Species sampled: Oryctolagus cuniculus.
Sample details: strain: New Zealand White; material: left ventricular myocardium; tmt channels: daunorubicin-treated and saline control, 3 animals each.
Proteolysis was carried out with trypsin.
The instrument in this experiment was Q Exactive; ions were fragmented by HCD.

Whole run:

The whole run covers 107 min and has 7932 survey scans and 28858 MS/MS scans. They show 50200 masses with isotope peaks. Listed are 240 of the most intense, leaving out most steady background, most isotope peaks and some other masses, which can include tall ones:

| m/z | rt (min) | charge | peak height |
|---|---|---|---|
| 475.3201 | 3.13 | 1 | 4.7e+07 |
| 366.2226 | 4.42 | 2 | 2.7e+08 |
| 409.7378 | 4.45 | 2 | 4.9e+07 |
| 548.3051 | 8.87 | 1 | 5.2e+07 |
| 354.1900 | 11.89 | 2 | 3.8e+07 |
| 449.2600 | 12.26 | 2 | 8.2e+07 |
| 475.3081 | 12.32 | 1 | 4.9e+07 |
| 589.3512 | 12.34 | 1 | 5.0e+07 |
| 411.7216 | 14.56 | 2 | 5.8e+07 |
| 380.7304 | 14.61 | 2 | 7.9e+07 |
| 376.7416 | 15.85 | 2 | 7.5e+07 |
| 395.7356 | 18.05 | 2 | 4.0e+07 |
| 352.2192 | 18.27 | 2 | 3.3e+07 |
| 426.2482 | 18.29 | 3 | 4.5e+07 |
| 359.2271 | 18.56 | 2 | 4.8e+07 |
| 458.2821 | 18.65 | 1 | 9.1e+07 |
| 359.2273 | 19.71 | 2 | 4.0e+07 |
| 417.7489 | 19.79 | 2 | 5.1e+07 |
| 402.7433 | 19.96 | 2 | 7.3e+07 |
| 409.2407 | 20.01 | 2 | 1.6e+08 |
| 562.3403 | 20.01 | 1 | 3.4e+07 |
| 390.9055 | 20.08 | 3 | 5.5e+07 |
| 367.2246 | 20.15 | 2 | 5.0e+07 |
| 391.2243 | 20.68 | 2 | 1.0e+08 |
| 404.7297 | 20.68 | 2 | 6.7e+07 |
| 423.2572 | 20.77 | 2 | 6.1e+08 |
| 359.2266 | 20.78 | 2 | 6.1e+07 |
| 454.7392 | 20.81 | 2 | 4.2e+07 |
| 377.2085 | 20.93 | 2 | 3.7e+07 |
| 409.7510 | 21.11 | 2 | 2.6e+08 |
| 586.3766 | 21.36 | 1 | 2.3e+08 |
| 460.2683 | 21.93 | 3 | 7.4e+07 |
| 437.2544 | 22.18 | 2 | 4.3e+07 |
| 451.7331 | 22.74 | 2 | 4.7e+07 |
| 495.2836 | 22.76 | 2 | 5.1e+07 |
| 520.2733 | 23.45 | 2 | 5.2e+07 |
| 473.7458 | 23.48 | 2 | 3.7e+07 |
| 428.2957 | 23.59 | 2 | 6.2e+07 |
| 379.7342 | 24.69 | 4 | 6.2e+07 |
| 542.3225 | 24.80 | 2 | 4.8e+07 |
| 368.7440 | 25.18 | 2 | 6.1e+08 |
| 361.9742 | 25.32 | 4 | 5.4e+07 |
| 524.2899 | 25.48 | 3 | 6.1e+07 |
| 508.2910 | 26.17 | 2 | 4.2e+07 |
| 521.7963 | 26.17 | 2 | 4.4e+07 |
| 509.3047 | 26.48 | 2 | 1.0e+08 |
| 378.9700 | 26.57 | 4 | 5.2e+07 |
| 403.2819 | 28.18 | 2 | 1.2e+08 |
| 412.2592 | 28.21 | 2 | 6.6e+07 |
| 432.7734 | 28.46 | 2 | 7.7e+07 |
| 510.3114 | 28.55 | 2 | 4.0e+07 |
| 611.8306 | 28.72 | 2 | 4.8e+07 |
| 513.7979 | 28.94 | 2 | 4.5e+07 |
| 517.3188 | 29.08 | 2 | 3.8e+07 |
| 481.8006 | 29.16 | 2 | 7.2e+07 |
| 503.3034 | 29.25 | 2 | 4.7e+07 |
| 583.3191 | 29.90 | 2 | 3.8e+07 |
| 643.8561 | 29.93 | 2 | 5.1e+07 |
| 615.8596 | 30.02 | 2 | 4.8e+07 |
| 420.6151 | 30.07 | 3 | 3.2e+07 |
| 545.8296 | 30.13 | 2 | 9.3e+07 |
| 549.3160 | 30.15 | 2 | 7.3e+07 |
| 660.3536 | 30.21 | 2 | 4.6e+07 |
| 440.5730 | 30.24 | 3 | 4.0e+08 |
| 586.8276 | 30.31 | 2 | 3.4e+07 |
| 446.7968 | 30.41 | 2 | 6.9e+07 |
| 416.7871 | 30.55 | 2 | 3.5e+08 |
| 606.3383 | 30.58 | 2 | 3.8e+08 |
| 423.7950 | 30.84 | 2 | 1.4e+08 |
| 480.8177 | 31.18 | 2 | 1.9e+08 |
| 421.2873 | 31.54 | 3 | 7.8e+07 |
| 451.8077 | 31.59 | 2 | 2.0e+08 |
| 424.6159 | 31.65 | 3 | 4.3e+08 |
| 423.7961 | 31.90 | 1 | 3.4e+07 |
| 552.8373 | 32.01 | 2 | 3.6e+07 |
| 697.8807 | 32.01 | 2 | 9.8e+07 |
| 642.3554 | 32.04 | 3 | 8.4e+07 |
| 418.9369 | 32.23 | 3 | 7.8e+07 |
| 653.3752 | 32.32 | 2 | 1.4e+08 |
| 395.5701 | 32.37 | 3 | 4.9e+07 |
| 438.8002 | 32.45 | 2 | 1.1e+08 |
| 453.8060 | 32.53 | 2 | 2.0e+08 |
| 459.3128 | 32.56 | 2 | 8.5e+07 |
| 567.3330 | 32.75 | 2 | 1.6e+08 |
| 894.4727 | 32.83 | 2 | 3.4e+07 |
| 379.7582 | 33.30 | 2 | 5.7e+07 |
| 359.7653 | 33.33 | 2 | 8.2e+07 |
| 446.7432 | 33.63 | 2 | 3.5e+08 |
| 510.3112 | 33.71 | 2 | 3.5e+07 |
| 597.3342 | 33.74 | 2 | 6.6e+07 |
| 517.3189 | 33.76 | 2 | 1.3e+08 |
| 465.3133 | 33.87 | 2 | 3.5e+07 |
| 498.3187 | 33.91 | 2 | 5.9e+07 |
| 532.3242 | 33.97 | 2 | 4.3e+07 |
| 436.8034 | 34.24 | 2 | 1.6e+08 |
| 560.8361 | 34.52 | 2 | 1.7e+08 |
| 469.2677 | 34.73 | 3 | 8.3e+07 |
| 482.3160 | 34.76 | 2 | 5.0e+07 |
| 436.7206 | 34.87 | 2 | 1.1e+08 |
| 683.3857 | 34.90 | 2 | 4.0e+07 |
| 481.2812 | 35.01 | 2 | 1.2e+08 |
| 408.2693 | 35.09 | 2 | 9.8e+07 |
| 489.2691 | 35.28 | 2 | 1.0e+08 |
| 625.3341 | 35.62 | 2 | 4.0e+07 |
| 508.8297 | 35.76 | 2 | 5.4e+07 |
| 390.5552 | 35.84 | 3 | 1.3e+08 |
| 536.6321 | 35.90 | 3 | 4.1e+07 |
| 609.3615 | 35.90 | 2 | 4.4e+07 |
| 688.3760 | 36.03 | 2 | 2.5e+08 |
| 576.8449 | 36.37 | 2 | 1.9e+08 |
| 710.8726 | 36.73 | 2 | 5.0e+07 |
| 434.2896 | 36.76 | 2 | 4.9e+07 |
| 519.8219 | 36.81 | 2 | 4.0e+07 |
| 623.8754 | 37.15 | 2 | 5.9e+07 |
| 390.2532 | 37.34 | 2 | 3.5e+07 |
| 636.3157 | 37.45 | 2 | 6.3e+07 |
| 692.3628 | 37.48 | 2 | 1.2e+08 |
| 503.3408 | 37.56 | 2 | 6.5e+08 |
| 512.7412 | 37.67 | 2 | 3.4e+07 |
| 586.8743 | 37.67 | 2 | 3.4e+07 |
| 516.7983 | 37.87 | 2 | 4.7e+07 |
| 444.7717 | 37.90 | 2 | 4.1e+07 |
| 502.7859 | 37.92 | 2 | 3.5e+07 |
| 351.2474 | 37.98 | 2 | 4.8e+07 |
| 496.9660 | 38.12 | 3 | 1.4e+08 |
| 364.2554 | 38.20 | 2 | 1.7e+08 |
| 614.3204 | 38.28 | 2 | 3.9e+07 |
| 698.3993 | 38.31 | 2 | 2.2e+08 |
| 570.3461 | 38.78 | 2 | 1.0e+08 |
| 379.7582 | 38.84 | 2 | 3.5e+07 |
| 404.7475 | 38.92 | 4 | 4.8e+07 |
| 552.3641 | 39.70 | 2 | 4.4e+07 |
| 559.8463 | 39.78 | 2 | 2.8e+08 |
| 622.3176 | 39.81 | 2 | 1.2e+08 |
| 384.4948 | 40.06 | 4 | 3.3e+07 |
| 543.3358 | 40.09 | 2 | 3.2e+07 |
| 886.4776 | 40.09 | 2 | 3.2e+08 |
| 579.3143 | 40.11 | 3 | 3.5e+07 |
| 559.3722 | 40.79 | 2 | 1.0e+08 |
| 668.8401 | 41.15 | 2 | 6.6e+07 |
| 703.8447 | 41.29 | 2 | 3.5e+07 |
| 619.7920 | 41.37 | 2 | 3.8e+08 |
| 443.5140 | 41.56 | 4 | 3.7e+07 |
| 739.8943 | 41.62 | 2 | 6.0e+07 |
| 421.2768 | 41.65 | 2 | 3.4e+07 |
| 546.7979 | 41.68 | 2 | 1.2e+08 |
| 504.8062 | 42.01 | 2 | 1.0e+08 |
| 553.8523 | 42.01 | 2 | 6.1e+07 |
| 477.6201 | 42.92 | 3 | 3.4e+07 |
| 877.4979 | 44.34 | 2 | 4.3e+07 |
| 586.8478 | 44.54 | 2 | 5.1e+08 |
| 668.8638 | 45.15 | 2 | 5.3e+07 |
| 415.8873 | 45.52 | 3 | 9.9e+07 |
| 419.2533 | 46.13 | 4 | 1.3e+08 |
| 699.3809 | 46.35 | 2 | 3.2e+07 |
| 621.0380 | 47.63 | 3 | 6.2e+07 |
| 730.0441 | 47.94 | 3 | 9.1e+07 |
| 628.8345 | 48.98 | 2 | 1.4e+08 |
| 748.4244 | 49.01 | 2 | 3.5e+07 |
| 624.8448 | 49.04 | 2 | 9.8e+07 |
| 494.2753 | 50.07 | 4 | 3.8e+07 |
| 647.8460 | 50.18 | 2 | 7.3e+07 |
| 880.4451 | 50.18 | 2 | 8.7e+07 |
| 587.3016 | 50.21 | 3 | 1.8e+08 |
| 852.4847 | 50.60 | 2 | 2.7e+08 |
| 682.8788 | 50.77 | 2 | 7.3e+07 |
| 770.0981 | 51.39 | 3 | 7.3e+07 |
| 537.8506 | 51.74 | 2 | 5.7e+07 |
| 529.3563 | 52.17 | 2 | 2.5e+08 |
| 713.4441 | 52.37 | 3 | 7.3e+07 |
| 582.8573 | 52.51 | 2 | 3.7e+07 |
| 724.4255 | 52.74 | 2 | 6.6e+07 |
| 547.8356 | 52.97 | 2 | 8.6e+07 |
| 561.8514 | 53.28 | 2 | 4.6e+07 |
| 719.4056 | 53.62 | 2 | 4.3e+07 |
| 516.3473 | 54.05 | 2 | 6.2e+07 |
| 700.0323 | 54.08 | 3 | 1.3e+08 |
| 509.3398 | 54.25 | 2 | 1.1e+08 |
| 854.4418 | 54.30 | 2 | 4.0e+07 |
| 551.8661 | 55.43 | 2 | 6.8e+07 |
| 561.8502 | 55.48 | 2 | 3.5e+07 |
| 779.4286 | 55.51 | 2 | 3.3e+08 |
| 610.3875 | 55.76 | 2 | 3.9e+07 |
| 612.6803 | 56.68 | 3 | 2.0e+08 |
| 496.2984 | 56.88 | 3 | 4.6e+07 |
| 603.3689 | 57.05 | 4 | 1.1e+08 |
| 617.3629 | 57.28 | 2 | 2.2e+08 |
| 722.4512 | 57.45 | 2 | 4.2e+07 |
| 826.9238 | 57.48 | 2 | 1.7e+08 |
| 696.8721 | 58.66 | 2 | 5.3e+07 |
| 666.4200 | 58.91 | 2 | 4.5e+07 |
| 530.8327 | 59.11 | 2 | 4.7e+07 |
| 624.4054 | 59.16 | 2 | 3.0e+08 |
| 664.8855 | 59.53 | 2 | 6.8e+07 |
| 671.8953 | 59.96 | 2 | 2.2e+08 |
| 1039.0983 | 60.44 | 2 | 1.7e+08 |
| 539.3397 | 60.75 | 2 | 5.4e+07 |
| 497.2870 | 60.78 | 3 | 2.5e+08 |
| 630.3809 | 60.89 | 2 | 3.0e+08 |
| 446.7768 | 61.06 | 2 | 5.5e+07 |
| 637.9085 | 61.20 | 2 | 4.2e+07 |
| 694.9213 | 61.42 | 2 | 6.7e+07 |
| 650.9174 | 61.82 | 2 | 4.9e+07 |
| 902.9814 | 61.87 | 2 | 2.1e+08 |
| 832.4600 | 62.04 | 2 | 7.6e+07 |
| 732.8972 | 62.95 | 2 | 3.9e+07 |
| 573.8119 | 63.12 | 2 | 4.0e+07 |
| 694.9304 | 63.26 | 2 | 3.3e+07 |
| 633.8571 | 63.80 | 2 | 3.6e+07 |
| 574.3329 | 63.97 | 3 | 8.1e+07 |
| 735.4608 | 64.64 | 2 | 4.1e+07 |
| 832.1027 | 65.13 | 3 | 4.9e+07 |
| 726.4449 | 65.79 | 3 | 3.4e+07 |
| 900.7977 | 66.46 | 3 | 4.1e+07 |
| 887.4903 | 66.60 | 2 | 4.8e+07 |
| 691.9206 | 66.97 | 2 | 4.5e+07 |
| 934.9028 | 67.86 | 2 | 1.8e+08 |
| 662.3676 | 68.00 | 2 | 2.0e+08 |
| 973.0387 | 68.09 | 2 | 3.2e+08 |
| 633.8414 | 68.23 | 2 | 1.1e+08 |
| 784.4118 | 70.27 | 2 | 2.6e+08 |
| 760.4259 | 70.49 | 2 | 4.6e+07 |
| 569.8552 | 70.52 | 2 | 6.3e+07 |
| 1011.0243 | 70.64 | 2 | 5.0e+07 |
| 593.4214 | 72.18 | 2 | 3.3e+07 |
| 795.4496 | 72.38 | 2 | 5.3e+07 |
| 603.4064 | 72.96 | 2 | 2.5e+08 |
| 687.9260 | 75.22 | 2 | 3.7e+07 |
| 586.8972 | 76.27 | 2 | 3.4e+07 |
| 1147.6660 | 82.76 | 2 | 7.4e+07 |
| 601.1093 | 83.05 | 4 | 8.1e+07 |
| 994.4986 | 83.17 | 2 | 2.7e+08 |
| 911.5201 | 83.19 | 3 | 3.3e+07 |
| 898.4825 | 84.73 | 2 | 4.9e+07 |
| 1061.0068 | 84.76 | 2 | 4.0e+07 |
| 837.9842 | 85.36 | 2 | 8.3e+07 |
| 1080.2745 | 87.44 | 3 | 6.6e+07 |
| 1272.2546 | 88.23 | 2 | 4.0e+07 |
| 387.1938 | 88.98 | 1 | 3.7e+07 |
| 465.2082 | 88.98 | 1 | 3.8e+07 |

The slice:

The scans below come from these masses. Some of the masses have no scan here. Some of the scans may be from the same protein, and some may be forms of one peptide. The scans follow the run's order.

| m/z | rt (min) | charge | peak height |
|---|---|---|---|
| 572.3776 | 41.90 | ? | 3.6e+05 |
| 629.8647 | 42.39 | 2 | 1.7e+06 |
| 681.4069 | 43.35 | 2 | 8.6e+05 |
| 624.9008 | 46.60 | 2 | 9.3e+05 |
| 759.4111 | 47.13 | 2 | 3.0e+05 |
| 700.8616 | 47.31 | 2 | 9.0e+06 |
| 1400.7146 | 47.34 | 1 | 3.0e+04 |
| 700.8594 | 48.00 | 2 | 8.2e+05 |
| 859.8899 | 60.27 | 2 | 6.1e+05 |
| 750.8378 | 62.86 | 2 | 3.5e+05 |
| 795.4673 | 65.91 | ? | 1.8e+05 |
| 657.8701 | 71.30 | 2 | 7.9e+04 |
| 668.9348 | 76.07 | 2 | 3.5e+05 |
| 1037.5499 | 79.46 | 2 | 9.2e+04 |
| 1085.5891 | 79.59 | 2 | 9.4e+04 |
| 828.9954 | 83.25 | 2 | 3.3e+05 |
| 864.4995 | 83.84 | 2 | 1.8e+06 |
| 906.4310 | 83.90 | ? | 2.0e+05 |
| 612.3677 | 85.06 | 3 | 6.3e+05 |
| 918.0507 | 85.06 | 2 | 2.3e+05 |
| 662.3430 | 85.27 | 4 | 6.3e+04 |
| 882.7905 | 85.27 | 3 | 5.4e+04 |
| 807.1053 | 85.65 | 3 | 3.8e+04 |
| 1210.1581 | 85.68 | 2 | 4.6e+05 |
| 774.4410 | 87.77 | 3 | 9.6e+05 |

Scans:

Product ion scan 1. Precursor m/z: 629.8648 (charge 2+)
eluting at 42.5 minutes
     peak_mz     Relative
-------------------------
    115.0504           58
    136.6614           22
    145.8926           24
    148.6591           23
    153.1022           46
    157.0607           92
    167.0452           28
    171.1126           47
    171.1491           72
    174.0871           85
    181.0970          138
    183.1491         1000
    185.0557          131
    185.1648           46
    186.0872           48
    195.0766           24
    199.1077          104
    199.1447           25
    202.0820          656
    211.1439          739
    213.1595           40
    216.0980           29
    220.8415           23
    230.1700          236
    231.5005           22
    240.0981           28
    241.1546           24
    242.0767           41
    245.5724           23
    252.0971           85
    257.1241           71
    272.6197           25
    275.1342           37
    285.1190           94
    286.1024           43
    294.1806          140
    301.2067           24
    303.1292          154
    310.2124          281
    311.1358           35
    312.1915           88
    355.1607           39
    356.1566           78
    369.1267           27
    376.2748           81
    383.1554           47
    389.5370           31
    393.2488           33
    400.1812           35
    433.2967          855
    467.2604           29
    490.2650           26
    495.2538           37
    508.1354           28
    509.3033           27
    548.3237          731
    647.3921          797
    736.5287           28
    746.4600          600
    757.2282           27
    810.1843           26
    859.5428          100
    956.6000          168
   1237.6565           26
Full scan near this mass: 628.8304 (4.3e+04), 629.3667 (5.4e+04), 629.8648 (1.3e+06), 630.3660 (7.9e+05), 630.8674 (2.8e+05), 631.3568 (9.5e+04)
Proposed sequence: SNTPIVVDGK(tmt), secure
From: Glucose-6-phosphate isomerase (GPI, Q9N1E2)
Annotated peaks: 376.2748 y1 | 433.2967 y2 | 548.3237 y3 | 647.3921 y4 | 746.4600 y5 | 859.5428 y6 | 956.6000 y7 | 202.0820 b2 | 303.1292 b3 | 400.1812 b4 | 185.0557 b2-17 | 285.1190 b3-18 | 286.1024 b3-17 | 383.1554 b4-17 | 495.2538 b5-18 | 174.0871 a2 | 275.1342 a3 | 171.1126 TP-28 internal | 171.1491 VV-28 internal | 181.0970 TP-18 internal | 183.1491 PI-28 internal | 185.1648 IV-28 internal | 199.1077 TP internal | 199.1447 VV internal | 211.1439 PI internal | 213.1595 IV internal | 216.0980 NT internal | 294.1806 TPI-18 internal | 310.2124 PIV internal | 312.1915 TPI internal | 230.1700 whole tag

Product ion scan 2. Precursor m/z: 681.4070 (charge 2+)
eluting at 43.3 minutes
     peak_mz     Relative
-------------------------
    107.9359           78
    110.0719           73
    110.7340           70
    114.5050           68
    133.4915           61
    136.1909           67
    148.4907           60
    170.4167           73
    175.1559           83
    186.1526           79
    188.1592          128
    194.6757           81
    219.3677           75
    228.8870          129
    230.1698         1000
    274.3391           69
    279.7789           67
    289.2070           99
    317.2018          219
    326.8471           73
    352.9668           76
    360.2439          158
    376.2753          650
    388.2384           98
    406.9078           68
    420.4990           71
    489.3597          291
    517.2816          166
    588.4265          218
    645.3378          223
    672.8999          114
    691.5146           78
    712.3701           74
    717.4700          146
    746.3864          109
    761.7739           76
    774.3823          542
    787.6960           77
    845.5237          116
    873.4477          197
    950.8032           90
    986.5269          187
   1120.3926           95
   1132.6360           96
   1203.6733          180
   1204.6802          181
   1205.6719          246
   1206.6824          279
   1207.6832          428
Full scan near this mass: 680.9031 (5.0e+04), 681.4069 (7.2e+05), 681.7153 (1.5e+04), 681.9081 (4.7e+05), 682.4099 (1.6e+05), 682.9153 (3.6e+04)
Proposed sequence: (tmt)-SAEQEVLK(tmt), secure
From: Uncharacterized protein (MTHFD2, G1SNF2)
Annotated peaks: 376.2753 y1 | 489.3597 y2 | 588.4265 y3 | 717.4700 y4 | 845.5237 y5 | 317.2018 b1 | 388.2384 b2 | 517.2816 b3 | 645.3378 b4 | 774.3823 b5 | 873.4477 b6 | 986.5269 b7 | 289.2070 a1 | 360.2439 a2 | 746.3864 a5 | 230.1698 whole tag

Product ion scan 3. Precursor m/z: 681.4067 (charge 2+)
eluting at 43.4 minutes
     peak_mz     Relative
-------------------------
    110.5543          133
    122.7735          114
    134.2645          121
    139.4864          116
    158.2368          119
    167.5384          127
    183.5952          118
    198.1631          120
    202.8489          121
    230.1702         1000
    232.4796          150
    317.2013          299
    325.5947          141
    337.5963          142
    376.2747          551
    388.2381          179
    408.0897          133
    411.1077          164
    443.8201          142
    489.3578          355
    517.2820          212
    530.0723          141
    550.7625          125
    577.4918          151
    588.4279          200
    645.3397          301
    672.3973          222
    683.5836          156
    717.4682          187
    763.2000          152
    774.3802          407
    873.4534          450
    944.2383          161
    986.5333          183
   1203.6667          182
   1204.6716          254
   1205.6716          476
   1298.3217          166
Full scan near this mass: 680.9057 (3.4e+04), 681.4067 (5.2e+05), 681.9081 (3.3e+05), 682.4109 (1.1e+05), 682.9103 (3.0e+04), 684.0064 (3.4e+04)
The same precursor as scan 2 and at about the same time. The peaks in common include scan 2's b4, b5, b6, b7, y1, y2, y3 and y4.
Proposed sequence: (tmt)-SAEQEVLK(tmt), secure
From: Uncharacterized protein (MTHFD2, G1SNF2)
Annotated peaks: 376.2747 y1 | 489.3578 y2 | 588.4279 y3 | 717.4682 y4 | 317.2013 b1 | 388.2381 b2 | 517.2820 b3 | 645.3397 b4 | 774.3802 b5 | 873.4534 b6 | 986.5333 b7 | 672.3973 precursor-18(2+) | 230.1702 whole tag

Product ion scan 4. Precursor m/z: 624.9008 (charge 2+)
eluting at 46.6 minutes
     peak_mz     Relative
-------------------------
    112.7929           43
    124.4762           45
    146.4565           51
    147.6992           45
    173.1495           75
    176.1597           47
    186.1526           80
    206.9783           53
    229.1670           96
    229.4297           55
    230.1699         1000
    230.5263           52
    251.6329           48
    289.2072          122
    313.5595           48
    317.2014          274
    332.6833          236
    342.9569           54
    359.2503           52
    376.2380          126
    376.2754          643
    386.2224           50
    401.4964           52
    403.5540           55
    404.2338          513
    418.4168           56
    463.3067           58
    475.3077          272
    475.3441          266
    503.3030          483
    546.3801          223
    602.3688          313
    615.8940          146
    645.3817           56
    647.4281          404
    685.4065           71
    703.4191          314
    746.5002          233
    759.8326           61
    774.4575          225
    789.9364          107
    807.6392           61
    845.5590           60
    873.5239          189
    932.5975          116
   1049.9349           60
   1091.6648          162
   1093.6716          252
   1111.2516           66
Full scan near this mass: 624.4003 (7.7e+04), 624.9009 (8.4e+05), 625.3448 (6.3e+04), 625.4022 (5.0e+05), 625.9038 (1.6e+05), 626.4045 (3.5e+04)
Proposed sequence: (tmt)-SSVVTAVK(tmt), secure
From: Cullin associated and neddylation dissociated 1 (CAND1, G1SN14)
Annotated peaks: 376.2754 y1 | 475.3441 y2 | 546.3801 y3 | 647.4281 y4 | 746.5002 y5 | 845.5590 y6 | 932.5975 y7 | 317.2014 b1 | 404.2338 b2 | 503.3030 b3 | 602.3688 b4 | 703.4191 b5 | 774.4575 b6 | 873.5239 b7 | 359.2503 y1-17 | 386.2224 b2-18 | 685.4065 b5-18 | 289.2072 a1 | 376.2380 a2 | 475.3077 a3 | 615.8940 precursor-18(2+) | 230.1699 whole tag

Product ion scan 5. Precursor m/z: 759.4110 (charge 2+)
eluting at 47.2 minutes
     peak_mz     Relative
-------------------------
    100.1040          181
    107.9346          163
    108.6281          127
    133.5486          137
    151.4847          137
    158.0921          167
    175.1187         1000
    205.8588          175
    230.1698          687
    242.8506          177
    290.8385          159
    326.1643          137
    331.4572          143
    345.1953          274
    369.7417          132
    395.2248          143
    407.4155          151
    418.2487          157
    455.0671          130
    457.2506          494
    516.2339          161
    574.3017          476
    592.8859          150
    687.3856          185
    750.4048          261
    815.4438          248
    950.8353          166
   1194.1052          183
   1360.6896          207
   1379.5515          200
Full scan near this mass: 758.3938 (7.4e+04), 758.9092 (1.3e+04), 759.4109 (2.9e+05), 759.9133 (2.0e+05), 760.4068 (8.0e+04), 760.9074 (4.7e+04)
Proposed sequence: unidentified

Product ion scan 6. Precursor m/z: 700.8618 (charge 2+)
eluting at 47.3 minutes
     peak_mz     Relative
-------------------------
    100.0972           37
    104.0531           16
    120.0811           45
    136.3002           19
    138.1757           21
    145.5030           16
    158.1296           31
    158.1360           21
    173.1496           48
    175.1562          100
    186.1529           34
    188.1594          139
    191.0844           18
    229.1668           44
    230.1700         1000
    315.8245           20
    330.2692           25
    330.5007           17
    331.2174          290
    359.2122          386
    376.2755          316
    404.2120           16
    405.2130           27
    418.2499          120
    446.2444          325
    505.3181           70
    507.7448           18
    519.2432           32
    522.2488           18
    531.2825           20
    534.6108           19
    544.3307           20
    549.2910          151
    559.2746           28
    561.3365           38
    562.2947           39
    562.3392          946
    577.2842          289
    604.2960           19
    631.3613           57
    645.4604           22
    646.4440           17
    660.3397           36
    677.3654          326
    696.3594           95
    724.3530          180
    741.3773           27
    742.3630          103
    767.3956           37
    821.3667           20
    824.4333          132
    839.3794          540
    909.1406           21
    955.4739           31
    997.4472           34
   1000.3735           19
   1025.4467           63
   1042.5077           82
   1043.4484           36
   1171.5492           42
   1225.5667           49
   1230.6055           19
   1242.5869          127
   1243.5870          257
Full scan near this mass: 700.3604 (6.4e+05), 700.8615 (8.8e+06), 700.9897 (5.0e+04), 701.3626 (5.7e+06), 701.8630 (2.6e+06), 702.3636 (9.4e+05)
Proposed sequence: (tmt)-ESMFN(deam)GEK(tmt), secure
From: Glucose-6-phosphate isomerase (GPI, Q9N1E2)
Annotated peaks: 376.2755 y1 | 505.3181 y2 | 562.3392 y3 | 677.3654 y4 | 824.4333 y5 | 955.4739 y6 | 1042.5077 y7 | 359.2122 b1 | 446.2444 b2 | 577.2842 b3 | 724.3530 b4 | 839.3794 b5 | 1025.4467 b7 | 544.3307 y3-18 | 660.3397 y4-17 | 404.2120 y5-17(2+) | 559.2746 b3-18 | 821.3667 b5-18 | 331.2174 a1 | 418.2499 a2 | 549.2910 a3 | 696.3594 a4 | 997.4472 a7 | 104.0531 imm M | 120.0811 imm F | 230.1700 whole tag

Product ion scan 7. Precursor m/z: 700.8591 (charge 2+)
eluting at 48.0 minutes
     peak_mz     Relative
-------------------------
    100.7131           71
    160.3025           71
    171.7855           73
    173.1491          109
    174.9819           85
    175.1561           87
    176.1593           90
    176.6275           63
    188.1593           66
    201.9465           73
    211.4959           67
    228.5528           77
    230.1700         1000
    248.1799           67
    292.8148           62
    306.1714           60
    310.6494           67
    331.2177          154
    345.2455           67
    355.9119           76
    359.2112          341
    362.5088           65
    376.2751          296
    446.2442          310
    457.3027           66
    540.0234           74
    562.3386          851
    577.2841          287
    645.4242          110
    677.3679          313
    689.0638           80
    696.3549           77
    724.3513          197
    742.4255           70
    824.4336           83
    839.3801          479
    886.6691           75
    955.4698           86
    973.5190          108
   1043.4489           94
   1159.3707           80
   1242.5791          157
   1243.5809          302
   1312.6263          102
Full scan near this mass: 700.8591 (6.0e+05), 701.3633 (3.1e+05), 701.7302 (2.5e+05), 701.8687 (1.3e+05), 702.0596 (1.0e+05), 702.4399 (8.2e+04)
The same precursor as scan 6. Recurring here: that scan's b3, b4, b5, y1, y3, y4, y5 and y6.
Proposed sequence: (tmt)-ESMFN(deam)GEK(tmt), secure
From: Glucose-6-phosphate isomerase (GPI, Q9N1E2)
Annotated peaks: 376.2751 y1 | 562.3386 y3 | 677.3679 y4 | 824.4336 y5 | 955.4698 y6 | 359.2112 b1 | 446.2442 b2 | 577.2841 b3 | 724.3513 b4 | 839.3801 b5 | 331.2177 a1 | 696.3549 a4 | 230.1700 whole tag

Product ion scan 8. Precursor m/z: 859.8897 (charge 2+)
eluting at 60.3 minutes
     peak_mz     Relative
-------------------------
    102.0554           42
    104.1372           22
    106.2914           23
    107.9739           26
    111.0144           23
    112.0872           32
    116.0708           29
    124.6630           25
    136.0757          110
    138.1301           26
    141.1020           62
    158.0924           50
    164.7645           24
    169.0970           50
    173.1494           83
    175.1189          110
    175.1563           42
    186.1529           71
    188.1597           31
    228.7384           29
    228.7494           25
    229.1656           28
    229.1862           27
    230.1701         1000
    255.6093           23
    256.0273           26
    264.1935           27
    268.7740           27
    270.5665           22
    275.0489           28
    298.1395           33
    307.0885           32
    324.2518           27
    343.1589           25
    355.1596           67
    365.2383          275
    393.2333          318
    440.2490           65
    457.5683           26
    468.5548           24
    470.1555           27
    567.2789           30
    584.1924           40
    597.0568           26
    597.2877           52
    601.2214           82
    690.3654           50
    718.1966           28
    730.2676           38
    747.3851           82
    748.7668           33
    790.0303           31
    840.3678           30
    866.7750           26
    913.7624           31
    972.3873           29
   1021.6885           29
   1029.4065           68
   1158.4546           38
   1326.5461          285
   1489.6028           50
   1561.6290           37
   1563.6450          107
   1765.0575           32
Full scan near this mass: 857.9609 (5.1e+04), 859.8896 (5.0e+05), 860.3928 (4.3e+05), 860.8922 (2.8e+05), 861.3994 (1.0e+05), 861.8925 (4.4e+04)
Proposed sequence: (tmt)-YPAEGLEENYC(mmts)R, secure
From: Plasminogen (PLG, G1U9Q9)
Annotated peaks: 175.1189 y1 | 601.2214 y4 | 730.2676 y5 | 972.3873 y7 | 1029.4065 y8 | 1158.4546 y9 | 1326.5461 y11 | 393.2333 b1 | 690.3654 b4 | 747.3851 b5 | 158.0924 y1-17 | 307.0885 y2-17 | 470.1555 y3-17 | 584.1924 y4-17 | 365.2383 a1 | 298.1395 PAE internal | 355.1596 PAEG internal | 597.2877 PAEGLE internal | 102.0554 imm E | 112.0872 imm R-17 | 136.0757 imm Y | 230.1701 whole tag

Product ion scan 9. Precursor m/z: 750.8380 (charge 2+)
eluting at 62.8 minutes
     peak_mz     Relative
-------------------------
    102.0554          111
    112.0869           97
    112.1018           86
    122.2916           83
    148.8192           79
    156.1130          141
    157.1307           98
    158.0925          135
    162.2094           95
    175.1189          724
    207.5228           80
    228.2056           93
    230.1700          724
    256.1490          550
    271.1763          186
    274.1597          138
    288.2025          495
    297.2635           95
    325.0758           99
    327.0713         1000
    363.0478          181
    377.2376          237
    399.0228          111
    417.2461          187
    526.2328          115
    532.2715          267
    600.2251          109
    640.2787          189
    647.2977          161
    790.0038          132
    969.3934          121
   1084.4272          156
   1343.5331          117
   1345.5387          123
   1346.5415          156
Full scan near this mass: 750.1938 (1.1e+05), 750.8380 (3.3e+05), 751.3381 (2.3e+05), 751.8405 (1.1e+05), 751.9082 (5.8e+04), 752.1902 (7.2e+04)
Proposed sequence: (tmt)-FC(mmts)NVDDDELR, secure
From: Cullin associated and neddylation dissociated 1 (CAND1, G1SN14)
Annotated peaks: 175.1189 y1 | 288.2025 y2 | 417.2461 y3 | 532.2715 y4 | 647.2977 y5 | 377.2376 b1 | 526.2328 b2 | 640.2787 b3 | 969.3934 b6 | 1084.4272 b7 | 158.0925 y1-17 | 271.1763 y2-17 | 102.0554 imm E | 112.0869 imm R-17 | 230.1700 whole tag

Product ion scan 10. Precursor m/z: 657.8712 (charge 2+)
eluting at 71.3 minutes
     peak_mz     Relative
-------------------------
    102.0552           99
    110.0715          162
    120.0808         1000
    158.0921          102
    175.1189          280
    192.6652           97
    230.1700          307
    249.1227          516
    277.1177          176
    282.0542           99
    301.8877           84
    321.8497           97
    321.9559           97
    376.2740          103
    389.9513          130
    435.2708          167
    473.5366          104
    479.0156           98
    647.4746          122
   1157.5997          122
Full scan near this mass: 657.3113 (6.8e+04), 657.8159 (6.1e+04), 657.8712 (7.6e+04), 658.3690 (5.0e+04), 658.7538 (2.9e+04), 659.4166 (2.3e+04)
Proposed sequence: unassigned

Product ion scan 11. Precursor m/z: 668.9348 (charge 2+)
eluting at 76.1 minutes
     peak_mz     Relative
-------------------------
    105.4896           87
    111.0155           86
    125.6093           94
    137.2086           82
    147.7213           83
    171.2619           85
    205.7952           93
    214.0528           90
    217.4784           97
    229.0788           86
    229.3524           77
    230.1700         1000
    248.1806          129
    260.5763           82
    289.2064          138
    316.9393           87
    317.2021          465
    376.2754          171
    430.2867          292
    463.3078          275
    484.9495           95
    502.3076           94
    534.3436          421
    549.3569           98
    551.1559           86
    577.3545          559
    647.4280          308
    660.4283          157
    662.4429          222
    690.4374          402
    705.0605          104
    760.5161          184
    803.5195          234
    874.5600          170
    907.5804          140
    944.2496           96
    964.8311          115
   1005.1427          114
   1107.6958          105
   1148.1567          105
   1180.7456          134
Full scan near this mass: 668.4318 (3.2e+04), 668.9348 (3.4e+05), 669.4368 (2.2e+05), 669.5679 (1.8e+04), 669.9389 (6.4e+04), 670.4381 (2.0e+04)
Proposed sequence: (tmt)-SLFIIASK(tmt), secure
From: Glucose-6-phosphate isomerase (GPI, Q9N1E2)
Annotated peaks: 376.2754 y1 | 463.3078 y2 | 534.3436 y3 | 647.4280 y4 | 760.5161 y5 | 907.5804 y6 | 317.2021 b1 | 430.2867 b2 | 577.3545 b3 | 690.4374 b4 | 803.5195 b5 | 874.5600 b6 | 289.2064 a1 | 549.3569 a3 | 662.4429 a4 | 230.1700 whole tag

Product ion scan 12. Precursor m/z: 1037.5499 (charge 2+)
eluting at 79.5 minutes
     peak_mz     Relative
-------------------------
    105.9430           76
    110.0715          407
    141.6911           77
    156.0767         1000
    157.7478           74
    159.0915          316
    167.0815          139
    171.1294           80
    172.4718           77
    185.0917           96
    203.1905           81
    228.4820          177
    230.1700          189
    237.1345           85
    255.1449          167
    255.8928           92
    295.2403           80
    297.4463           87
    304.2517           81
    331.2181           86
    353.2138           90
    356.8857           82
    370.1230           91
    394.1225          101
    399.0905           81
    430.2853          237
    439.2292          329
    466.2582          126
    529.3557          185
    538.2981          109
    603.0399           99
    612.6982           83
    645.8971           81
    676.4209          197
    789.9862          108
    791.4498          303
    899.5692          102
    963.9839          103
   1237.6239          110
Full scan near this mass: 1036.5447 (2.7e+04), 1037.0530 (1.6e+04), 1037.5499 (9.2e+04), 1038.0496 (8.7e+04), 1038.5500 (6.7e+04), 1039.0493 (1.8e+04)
Proposed sequence: none found

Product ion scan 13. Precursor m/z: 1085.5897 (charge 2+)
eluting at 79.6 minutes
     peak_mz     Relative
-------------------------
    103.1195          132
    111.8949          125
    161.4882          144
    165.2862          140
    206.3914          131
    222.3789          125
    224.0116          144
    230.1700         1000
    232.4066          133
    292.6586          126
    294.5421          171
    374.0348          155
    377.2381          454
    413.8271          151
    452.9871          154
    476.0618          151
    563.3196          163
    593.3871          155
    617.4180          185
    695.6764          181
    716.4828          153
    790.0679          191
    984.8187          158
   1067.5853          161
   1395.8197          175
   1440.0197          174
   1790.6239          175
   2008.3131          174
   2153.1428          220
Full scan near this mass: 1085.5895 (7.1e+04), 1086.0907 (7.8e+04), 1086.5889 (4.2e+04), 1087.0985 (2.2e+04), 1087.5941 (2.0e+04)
Proposed sequence: (tmt)-FWQTYPSAEDVLQK(tmt), favoured
From: Ubiquitin-like modifier-activating enzyme 6 (UBA6, G1T466), if the peptide is right
Annotated peaks: 617.4180 y3 | 716.4828 y4 | 377.2381 b1 | 563.3196 b2 | 230.1700 whole tag

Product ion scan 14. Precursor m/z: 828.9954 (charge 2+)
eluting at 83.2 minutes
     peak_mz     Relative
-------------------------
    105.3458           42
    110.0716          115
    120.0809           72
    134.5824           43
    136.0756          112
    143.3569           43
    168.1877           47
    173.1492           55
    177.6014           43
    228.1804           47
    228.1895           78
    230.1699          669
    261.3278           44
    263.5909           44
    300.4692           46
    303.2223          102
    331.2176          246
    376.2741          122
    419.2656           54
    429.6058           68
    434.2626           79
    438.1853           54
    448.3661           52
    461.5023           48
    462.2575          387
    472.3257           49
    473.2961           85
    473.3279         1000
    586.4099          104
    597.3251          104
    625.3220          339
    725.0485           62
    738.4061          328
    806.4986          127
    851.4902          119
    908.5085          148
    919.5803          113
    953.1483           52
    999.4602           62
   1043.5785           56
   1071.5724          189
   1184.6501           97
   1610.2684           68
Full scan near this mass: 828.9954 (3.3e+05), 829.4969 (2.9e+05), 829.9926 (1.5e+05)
Proposed sequence: (tmt)-TMYLLGYIPK(tmt), secure
From: Coatomer subunit beta' (COPB2, G1SET0)
Annotated peaks: 376.2741 y1 | 473.3279 y2 | 586.4099 y3 | 806.4986 y5 | 919.5803 y6 | 331.2176 b1 | 462.2575 b2 | 625.3220 b3 | 738.4061 b4 | 851.4902 b5 | 908.5085 b6 | 1071.5724 b7 | 1184.6501 b8 | 303.2223 a1 | 434.2626 a2 | 597.3251 a3 | 1043.5785 a7 | 136.0756 imm Y | 230.1699 whole tag

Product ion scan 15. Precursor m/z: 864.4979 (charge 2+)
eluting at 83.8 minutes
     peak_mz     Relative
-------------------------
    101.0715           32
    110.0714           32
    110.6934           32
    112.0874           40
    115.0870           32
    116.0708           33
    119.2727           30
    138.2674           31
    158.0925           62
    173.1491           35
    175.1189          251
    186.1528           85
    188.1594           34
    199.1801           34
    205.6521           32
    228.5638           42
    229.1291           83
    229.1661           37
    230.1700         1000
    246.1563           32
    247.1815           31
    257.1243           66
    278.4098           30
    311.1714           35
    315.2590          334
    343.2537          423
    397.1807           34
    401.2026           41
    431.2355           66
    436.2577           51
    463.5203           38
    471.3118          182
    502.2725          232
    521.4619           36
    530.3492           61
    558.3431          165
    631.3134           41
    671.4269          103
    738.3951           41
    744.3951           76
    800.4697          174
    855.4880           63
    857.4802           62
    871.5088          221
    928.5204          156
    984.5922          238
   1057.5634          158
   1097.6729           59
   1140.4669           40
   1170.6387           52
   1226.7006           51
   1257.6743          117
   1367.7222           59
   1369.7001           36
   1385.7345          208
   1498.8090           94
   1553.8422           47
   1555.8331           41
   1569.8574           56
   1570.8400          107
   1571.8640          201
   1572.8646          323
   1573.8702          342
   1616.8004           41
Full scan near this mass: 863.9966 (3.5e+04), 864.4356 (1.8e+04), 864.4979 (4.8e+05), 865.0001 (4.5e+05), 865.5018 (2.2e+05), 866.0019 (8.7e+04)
Proposed sequence: (tmt)-IQSIEALLEAGQAR, secure
From: Ribosome binding protein 1 (RRBP1, A0A5F9C7H8)
Annotated peaks: 175.1189 y1 | 246.1563 y2 | 431.2355 y4 | 502.2725 y5 | 631.3134 y6 | 744.3951 y7 | 857.4802 y8 | 928.5204 y9 | 1057.5634 y10 | 1170.6387 y11 | 1257.6743 y12 | 1385.7345 y13 | 343.2537 b1 | 471.3118 b2 | 558.3431 b3 | 671.4269 b4 | 800.4697 b5 | 871.5088 b6 | 984.5922 b7 | 1097.6729 b8 | 158.0925 y1-17 | 229.1291 y2-17 | 1367.7222 y13-18 | 315.2590 a1 | 530.3492 a3 | 855.4880 precursor-18(2+) | 257.1243 AGQ internal | 401.2026 SIEA internal | 101.0715 imm Q | 112.0874 imm R-17 | 230.1700 whole tag

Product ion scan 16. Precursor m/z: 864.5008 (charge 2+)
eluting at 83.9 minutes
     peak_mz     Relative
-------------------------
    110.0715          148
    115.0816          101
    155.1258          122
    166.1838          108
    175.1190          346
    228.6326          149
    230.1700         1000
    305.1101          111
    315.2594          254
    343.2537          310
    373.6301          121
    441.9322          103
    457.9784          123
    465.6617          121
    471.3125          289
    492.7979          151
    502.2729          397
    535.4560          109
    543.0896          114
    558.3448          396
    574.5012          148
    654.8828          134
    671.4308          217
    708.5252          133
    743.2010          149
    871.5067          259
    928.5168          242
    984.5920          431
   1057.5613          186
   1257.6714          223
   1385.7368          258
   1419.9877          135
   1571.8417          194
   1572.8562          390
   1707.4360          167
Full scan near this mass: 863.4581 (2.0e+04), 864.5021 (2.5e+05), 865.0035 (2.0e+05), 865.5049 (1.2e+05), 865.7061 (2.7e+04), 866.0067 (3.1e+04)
Same precursor as scan 15 and at about the same time. Shared peaks include scan 15's b6, b7, y1, y5, y9, y10, y12 and y13.
Proposed sequence: (tmt)-IQSIEALLEAGQAR, secure
From: Ribosome binding protein 1 (RRBP1, A0A5F9C7H8)
Annotated peaks: 175.1190 y1 | 502.2729 y5 | 928.5168 y9 | 1057.5613 y10 | 1257.6714 y12 | 1385.7368 y13 | 343.2537 b1 | 471.3125 b2 | 558.3448 b3 | 671.4308 b4 | 871.5067 b6 | 984.5920 b7 | 315.2594 a1 | 230.1700 whole tag

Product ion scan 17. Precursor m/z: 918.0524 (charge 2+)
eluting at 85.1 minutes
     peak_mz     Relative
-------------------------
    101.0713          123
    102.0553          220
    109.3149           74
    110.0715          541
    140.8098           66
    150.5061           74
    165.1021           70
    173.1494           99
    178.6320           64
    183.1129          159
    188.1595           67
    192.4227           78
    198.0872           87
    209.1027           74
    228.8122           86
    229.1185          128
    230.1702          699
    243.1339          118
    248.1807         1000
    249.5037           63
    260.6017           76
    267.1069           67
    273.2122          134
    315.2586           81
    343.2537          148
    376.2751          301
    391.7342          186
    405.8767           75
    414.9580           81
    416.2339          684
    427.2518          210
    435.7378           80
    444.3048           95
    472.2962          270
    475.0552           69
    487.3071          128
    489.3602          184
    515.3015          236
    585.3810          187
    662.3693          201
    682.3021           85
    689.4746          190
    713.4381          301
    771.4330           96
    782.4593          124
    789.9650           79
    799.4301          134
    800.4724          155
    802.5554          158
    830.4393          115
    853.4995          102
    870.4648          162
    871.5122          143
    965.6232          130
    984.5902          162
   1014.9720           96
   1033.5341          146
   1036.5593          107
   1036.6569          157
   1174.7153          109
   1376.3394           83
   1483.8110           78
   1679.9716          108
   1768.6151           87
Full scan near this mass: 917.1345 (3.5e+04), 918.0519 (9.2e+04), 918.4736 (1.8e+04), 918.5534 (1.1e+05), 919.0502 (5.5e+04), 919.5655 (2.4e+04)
Proposed sequence: (tmt)-ADVFHAYLSLLK(tmt), probable
From: Cullin associated and neddylation dissociated 1 (CAND1, G1SN14)
Annotated peaks: 376.2751 y1 | 489.3602 y2 | 689.4746 y4 | 802.5554 y5 | 965.6232 y6 | 1036.6569 y7 | 416.2339 b2 | 515.3015 b3 | 662.3693 b4 | 799.4301 b5 | 870.4648 b6 | 435.7378 b6(2+) | 1033.5341 b7 | 273.2122 a1 | 487.3071 a3 | 771.4330 a5 | 110.0715 imm H | 230.1702 whole tag

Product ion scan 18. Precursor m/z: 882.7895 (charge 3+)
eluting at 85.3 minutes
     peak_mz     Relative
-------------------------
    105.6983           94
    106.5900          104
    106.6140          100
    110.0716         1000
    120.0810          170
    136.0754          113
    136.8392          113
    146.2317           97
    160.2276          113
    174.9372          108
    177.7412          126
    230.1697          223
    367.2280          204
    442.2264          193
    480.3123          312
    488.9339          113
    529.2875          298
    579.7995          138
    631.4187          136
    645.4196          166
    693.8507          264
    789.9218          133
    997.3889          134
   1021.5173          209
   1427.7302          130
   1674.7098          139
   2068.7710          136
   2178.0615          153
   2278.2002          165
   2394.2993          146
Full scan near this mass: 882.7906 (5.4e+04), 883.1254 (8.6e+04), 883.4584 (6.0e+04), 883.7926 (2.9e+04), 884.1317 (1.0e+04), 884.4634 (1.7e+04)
Proposed sequence: (tmt)-HLPEWEHLDFIWGLDAPWR, probable
From: Lipase (LIPA, G1SFN1)
Annotated peaks: 529.2875 y4 | 367.2280 b1 | 480.3123 b2 | 1021.5173 b6 | 579.7995 b7(2+) | 693.8507 b9(2+) | 110.0716 imm H | 120.0810 imm F | 230.1697 whole tag

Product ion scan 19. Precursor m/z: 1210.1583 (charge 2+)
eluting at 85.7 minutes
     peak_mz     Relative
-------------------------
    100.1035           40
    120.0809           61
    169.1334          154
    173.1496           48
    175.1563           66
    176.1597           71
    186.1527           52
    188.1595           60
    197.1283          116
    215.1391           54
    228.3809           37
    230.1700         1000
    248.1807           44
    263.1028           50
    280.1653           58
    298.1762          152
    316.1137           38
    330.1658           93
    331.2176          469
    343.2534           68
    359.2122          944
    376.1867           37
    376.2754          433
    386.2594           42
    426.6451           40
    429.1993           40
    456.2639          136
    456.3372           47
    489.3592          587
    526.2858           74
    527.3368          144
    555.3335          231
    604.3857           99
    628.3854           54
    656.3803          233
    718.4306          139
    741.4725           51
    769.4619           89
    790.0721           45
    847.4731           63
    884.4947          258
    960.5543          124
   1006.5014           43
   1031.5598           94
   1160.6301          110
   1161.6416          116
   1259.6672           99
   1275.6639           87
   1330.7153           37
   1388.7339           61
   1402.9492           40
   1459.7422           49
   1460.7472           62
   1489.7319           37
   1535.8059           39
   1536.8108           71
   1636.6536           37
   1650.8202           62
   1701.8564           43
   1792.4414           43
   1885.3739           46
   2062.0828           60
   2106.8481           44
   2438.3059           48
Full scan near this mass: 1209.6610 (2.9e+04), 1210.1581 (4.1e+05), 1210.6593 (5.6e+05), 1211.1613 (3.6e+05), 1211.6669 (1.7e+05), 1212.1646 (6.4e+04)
Proposed sequence: (tmt)-EPVTLDFLDAELENDIK(tmt), secure
From: Voltage-dependent calcium channel subunit alpha-2/delta-1 (CACNA2D1, P13806)
Annotated peaks: 376.2754 y1 | 489.3592 y2 | 604.3857 y3 | 718.4306 y4 | 847.4731 y5 | 960.5543 y6 | 1160.6301 y8 | 1275.6639 y9 | 1388.7339 y10 | 1535.8059 y11 | 1650.8202 y12 | 359.2122 b1 | 456.2639 b2 | 555.3335 b3 | 656.3803 b4 | 769.4619 b5 | 884.4947 b6 | 1031.5598 b7 | 1259.6672 b9 | 1330.7153 b10 | 1459.7422 b11 | 1701.8564 b13 | 331.2176 a1 | 527.3368 a3 | 628.3854 a4 | 741.4725 a5 | 169.1334 PV-28 internal | 197.1283 PV internal | 215.1391 TL internal | 263.1028 DF internal | 280.1653 PVT-18 internal | 298.1762 PVT internal | 316.1137 DAE internal | 330.1658 TLD internal | 376.1867 LDF internal | 429.1993 LDAE internal | 526.2858 PVTLD internal | 120.0809 imm F | 230.1700 whole tag | 1161.6416 y8 isotope | 1460.7472 b11 isotope | 1536.8108 y11 isotope

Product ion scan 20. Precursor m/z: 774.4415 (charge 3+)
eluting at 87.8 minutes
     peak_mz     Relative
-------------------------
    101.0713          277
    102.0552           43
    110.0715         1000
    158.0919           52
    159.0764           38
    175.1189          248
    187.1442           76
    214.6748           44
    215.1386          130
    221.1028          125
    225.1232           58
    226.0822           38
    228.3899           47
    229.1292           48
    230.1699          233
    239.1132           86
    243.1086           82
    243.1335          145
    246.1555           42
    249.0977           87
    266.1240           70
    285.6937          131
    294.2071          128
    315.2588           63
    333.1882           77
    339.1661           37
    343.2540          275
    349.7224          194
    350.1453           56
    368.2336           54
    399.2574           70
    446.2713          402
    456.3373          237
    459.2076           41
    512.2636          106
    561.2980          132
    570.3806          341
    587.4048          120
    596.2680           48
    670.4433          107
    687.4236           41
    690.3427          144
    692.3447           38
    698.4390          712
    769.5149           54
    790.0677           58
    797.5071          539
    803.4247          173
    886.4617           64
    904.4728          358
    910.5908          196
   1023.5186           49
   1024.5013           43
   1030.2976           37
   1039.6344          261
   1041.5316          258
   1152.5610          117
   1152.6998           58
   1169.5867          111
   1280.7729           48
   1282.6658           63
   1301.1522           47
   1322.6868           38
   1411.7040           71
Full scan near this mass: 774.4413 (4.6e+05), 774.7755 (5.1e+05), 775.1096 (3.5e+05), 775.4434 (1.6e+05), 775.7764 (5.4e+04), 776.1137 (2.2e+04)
Proposed sequence: (tmt)-LINQVLELQHTLEDLSAR, secure
From: Short coiled-coil protein (SCOC, A0A5F9DV43)
Annotated peaks: 175.1189 y1 | 246.1555 y2 | 333.1882 y3 | 446.2713 y4 | 561.2980 y5 | 690.3427 y6 | 803.4247 y7 | 904.4728 y8 | 1041.5316 y9 | 1169.5867 y10 | 1282.6658 y11 | 1411.7040 y12 | 343.2540 b1 | 456.3373 b2 | 570.3806 b3 | 698.4390 b4 | 797.5071 b5 | 910.5908 b6 | 1039.6344 b7 | 1280.7729 b9 | 158.0919 y1-17 | 229.1292 y2-17 | 886.4617 y8-18 | 1023.5186 y9-18 | 1024.5013 y9-17 | 512.2636 y9-18(2+) | 1152.5610 y10-17 | 315.2588 a1 | 670.4433 a4 | 769.5149 a5 | 159.0764 SA internal | 187.1442 TL-28 internal | 215.1386 TL internal | 221.1028 HT-18 internal | 225.1232 LE-18 internal | 239.1132 HT internal | 243.1086 NQ internal | 243.1335 LE internal | 266.1240 QH internal | 459.2076 TLED internal | 101.0713 imm Q | 102.0552 imm E | 110.0715 imm H | 230.1699 whole tag

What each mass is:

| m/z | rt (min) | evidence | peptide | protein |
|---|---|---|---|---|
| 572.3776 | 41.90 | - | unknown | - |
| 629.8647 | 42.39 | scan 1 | SNTPIVVDGK(tmt) | GPI |
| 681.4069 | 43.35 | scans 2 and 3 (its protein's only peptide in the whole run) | (tmt)-SAEQEVLK(tmt) | MTHFD2 (rests on one peptide) |
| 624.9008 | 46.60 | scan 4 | (tmt)-SSVVTAVK(tmt) | CAND1 |
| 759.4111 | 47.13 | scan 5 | unknown | - |
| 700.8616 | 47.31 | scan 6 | (tmt)-ESMFN(deam)GEK(tmt) | GPI |
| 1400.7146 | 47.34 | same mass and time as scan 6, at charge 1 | (tmt)-ESMFN(deam)GEK(tmt) | GPI |
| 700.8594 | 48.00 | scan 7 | (tmt)-ESMFN(deam)GEK(tmt) | GPI |
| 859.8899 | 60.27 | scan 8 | (tmt)-YPAEGLEENYC(mmts)R | PLG |
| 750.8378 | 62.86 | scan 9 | (tmt)-FC(mmts)NVDDDELR | CAND1 |
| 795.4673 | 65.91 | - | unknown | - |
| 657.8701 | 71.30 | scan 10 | unknown | - |
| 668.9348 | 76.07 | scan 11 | (tmt)-SLFIIASK(tmt) | GPI |
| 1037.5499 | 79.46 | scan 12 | unknown | - |
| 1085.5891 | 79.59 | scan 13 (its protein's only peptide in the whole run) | (tmt)-FWQTYPSAEDVLQK(tmt) (uncertain) | UBA6, if the peptide is right (rests on one peptide) |
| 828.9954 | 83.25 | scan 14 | (tmt)-TMYLLGYIPK(tmt) | COPB2 |
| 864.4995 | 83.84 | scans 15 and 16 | (tmt)-IQSIEALLEAGQAR | RRBP1 |
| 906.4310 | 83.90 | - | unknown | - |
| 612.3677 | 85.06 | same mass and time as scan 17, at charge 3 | (tmt)-ADVFHAYLSLLK(tmt) | CAND1 |
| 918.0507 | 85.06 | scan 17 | (tmt)-ADVFHAYLSLLK(tmt) | CAND1 |
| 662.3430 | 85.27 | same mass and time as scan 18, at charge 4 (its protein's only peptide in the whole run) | (tmt)-HLPEWEHLDFIWGLDAPWR | LIPA (rests on one peptide) |
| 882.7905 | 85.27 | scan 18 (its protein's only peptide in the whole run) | (tmt)-HLPEWEHLDFIWGLDAPWR | LIPA (rests on one peptide) |
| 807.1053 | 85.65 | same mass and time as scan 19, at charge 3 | (tmt)-EPVTLDFLDAELENDIK(tmt) | CACNA2D1 |
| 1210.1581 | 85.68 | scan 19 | (tmt)-EPVTLDFLDAELENDIK(tmt) | CACNA2D1 |
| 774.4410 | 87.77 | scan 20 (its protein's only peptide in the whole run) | (tmt)-LINQVLELQHTLEDLSAR | SCOC (rests on one peptide) |

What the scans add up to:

- Scans 1, 6, 7 and 11: 3 peptides of Glucose-6-phosphate isomerase (GPI, Q9N1E2). These scans cover residues 82-89, 107-116 and 204-211 of its 558 residues.
- Scans 4, 9 and 17: 3 peptides of Cullin associated and neddylation dissociated 1 (CAND1, G1SN14). These scans cover residues 240-249, 369-380 and 960-967 of its 1207 residues.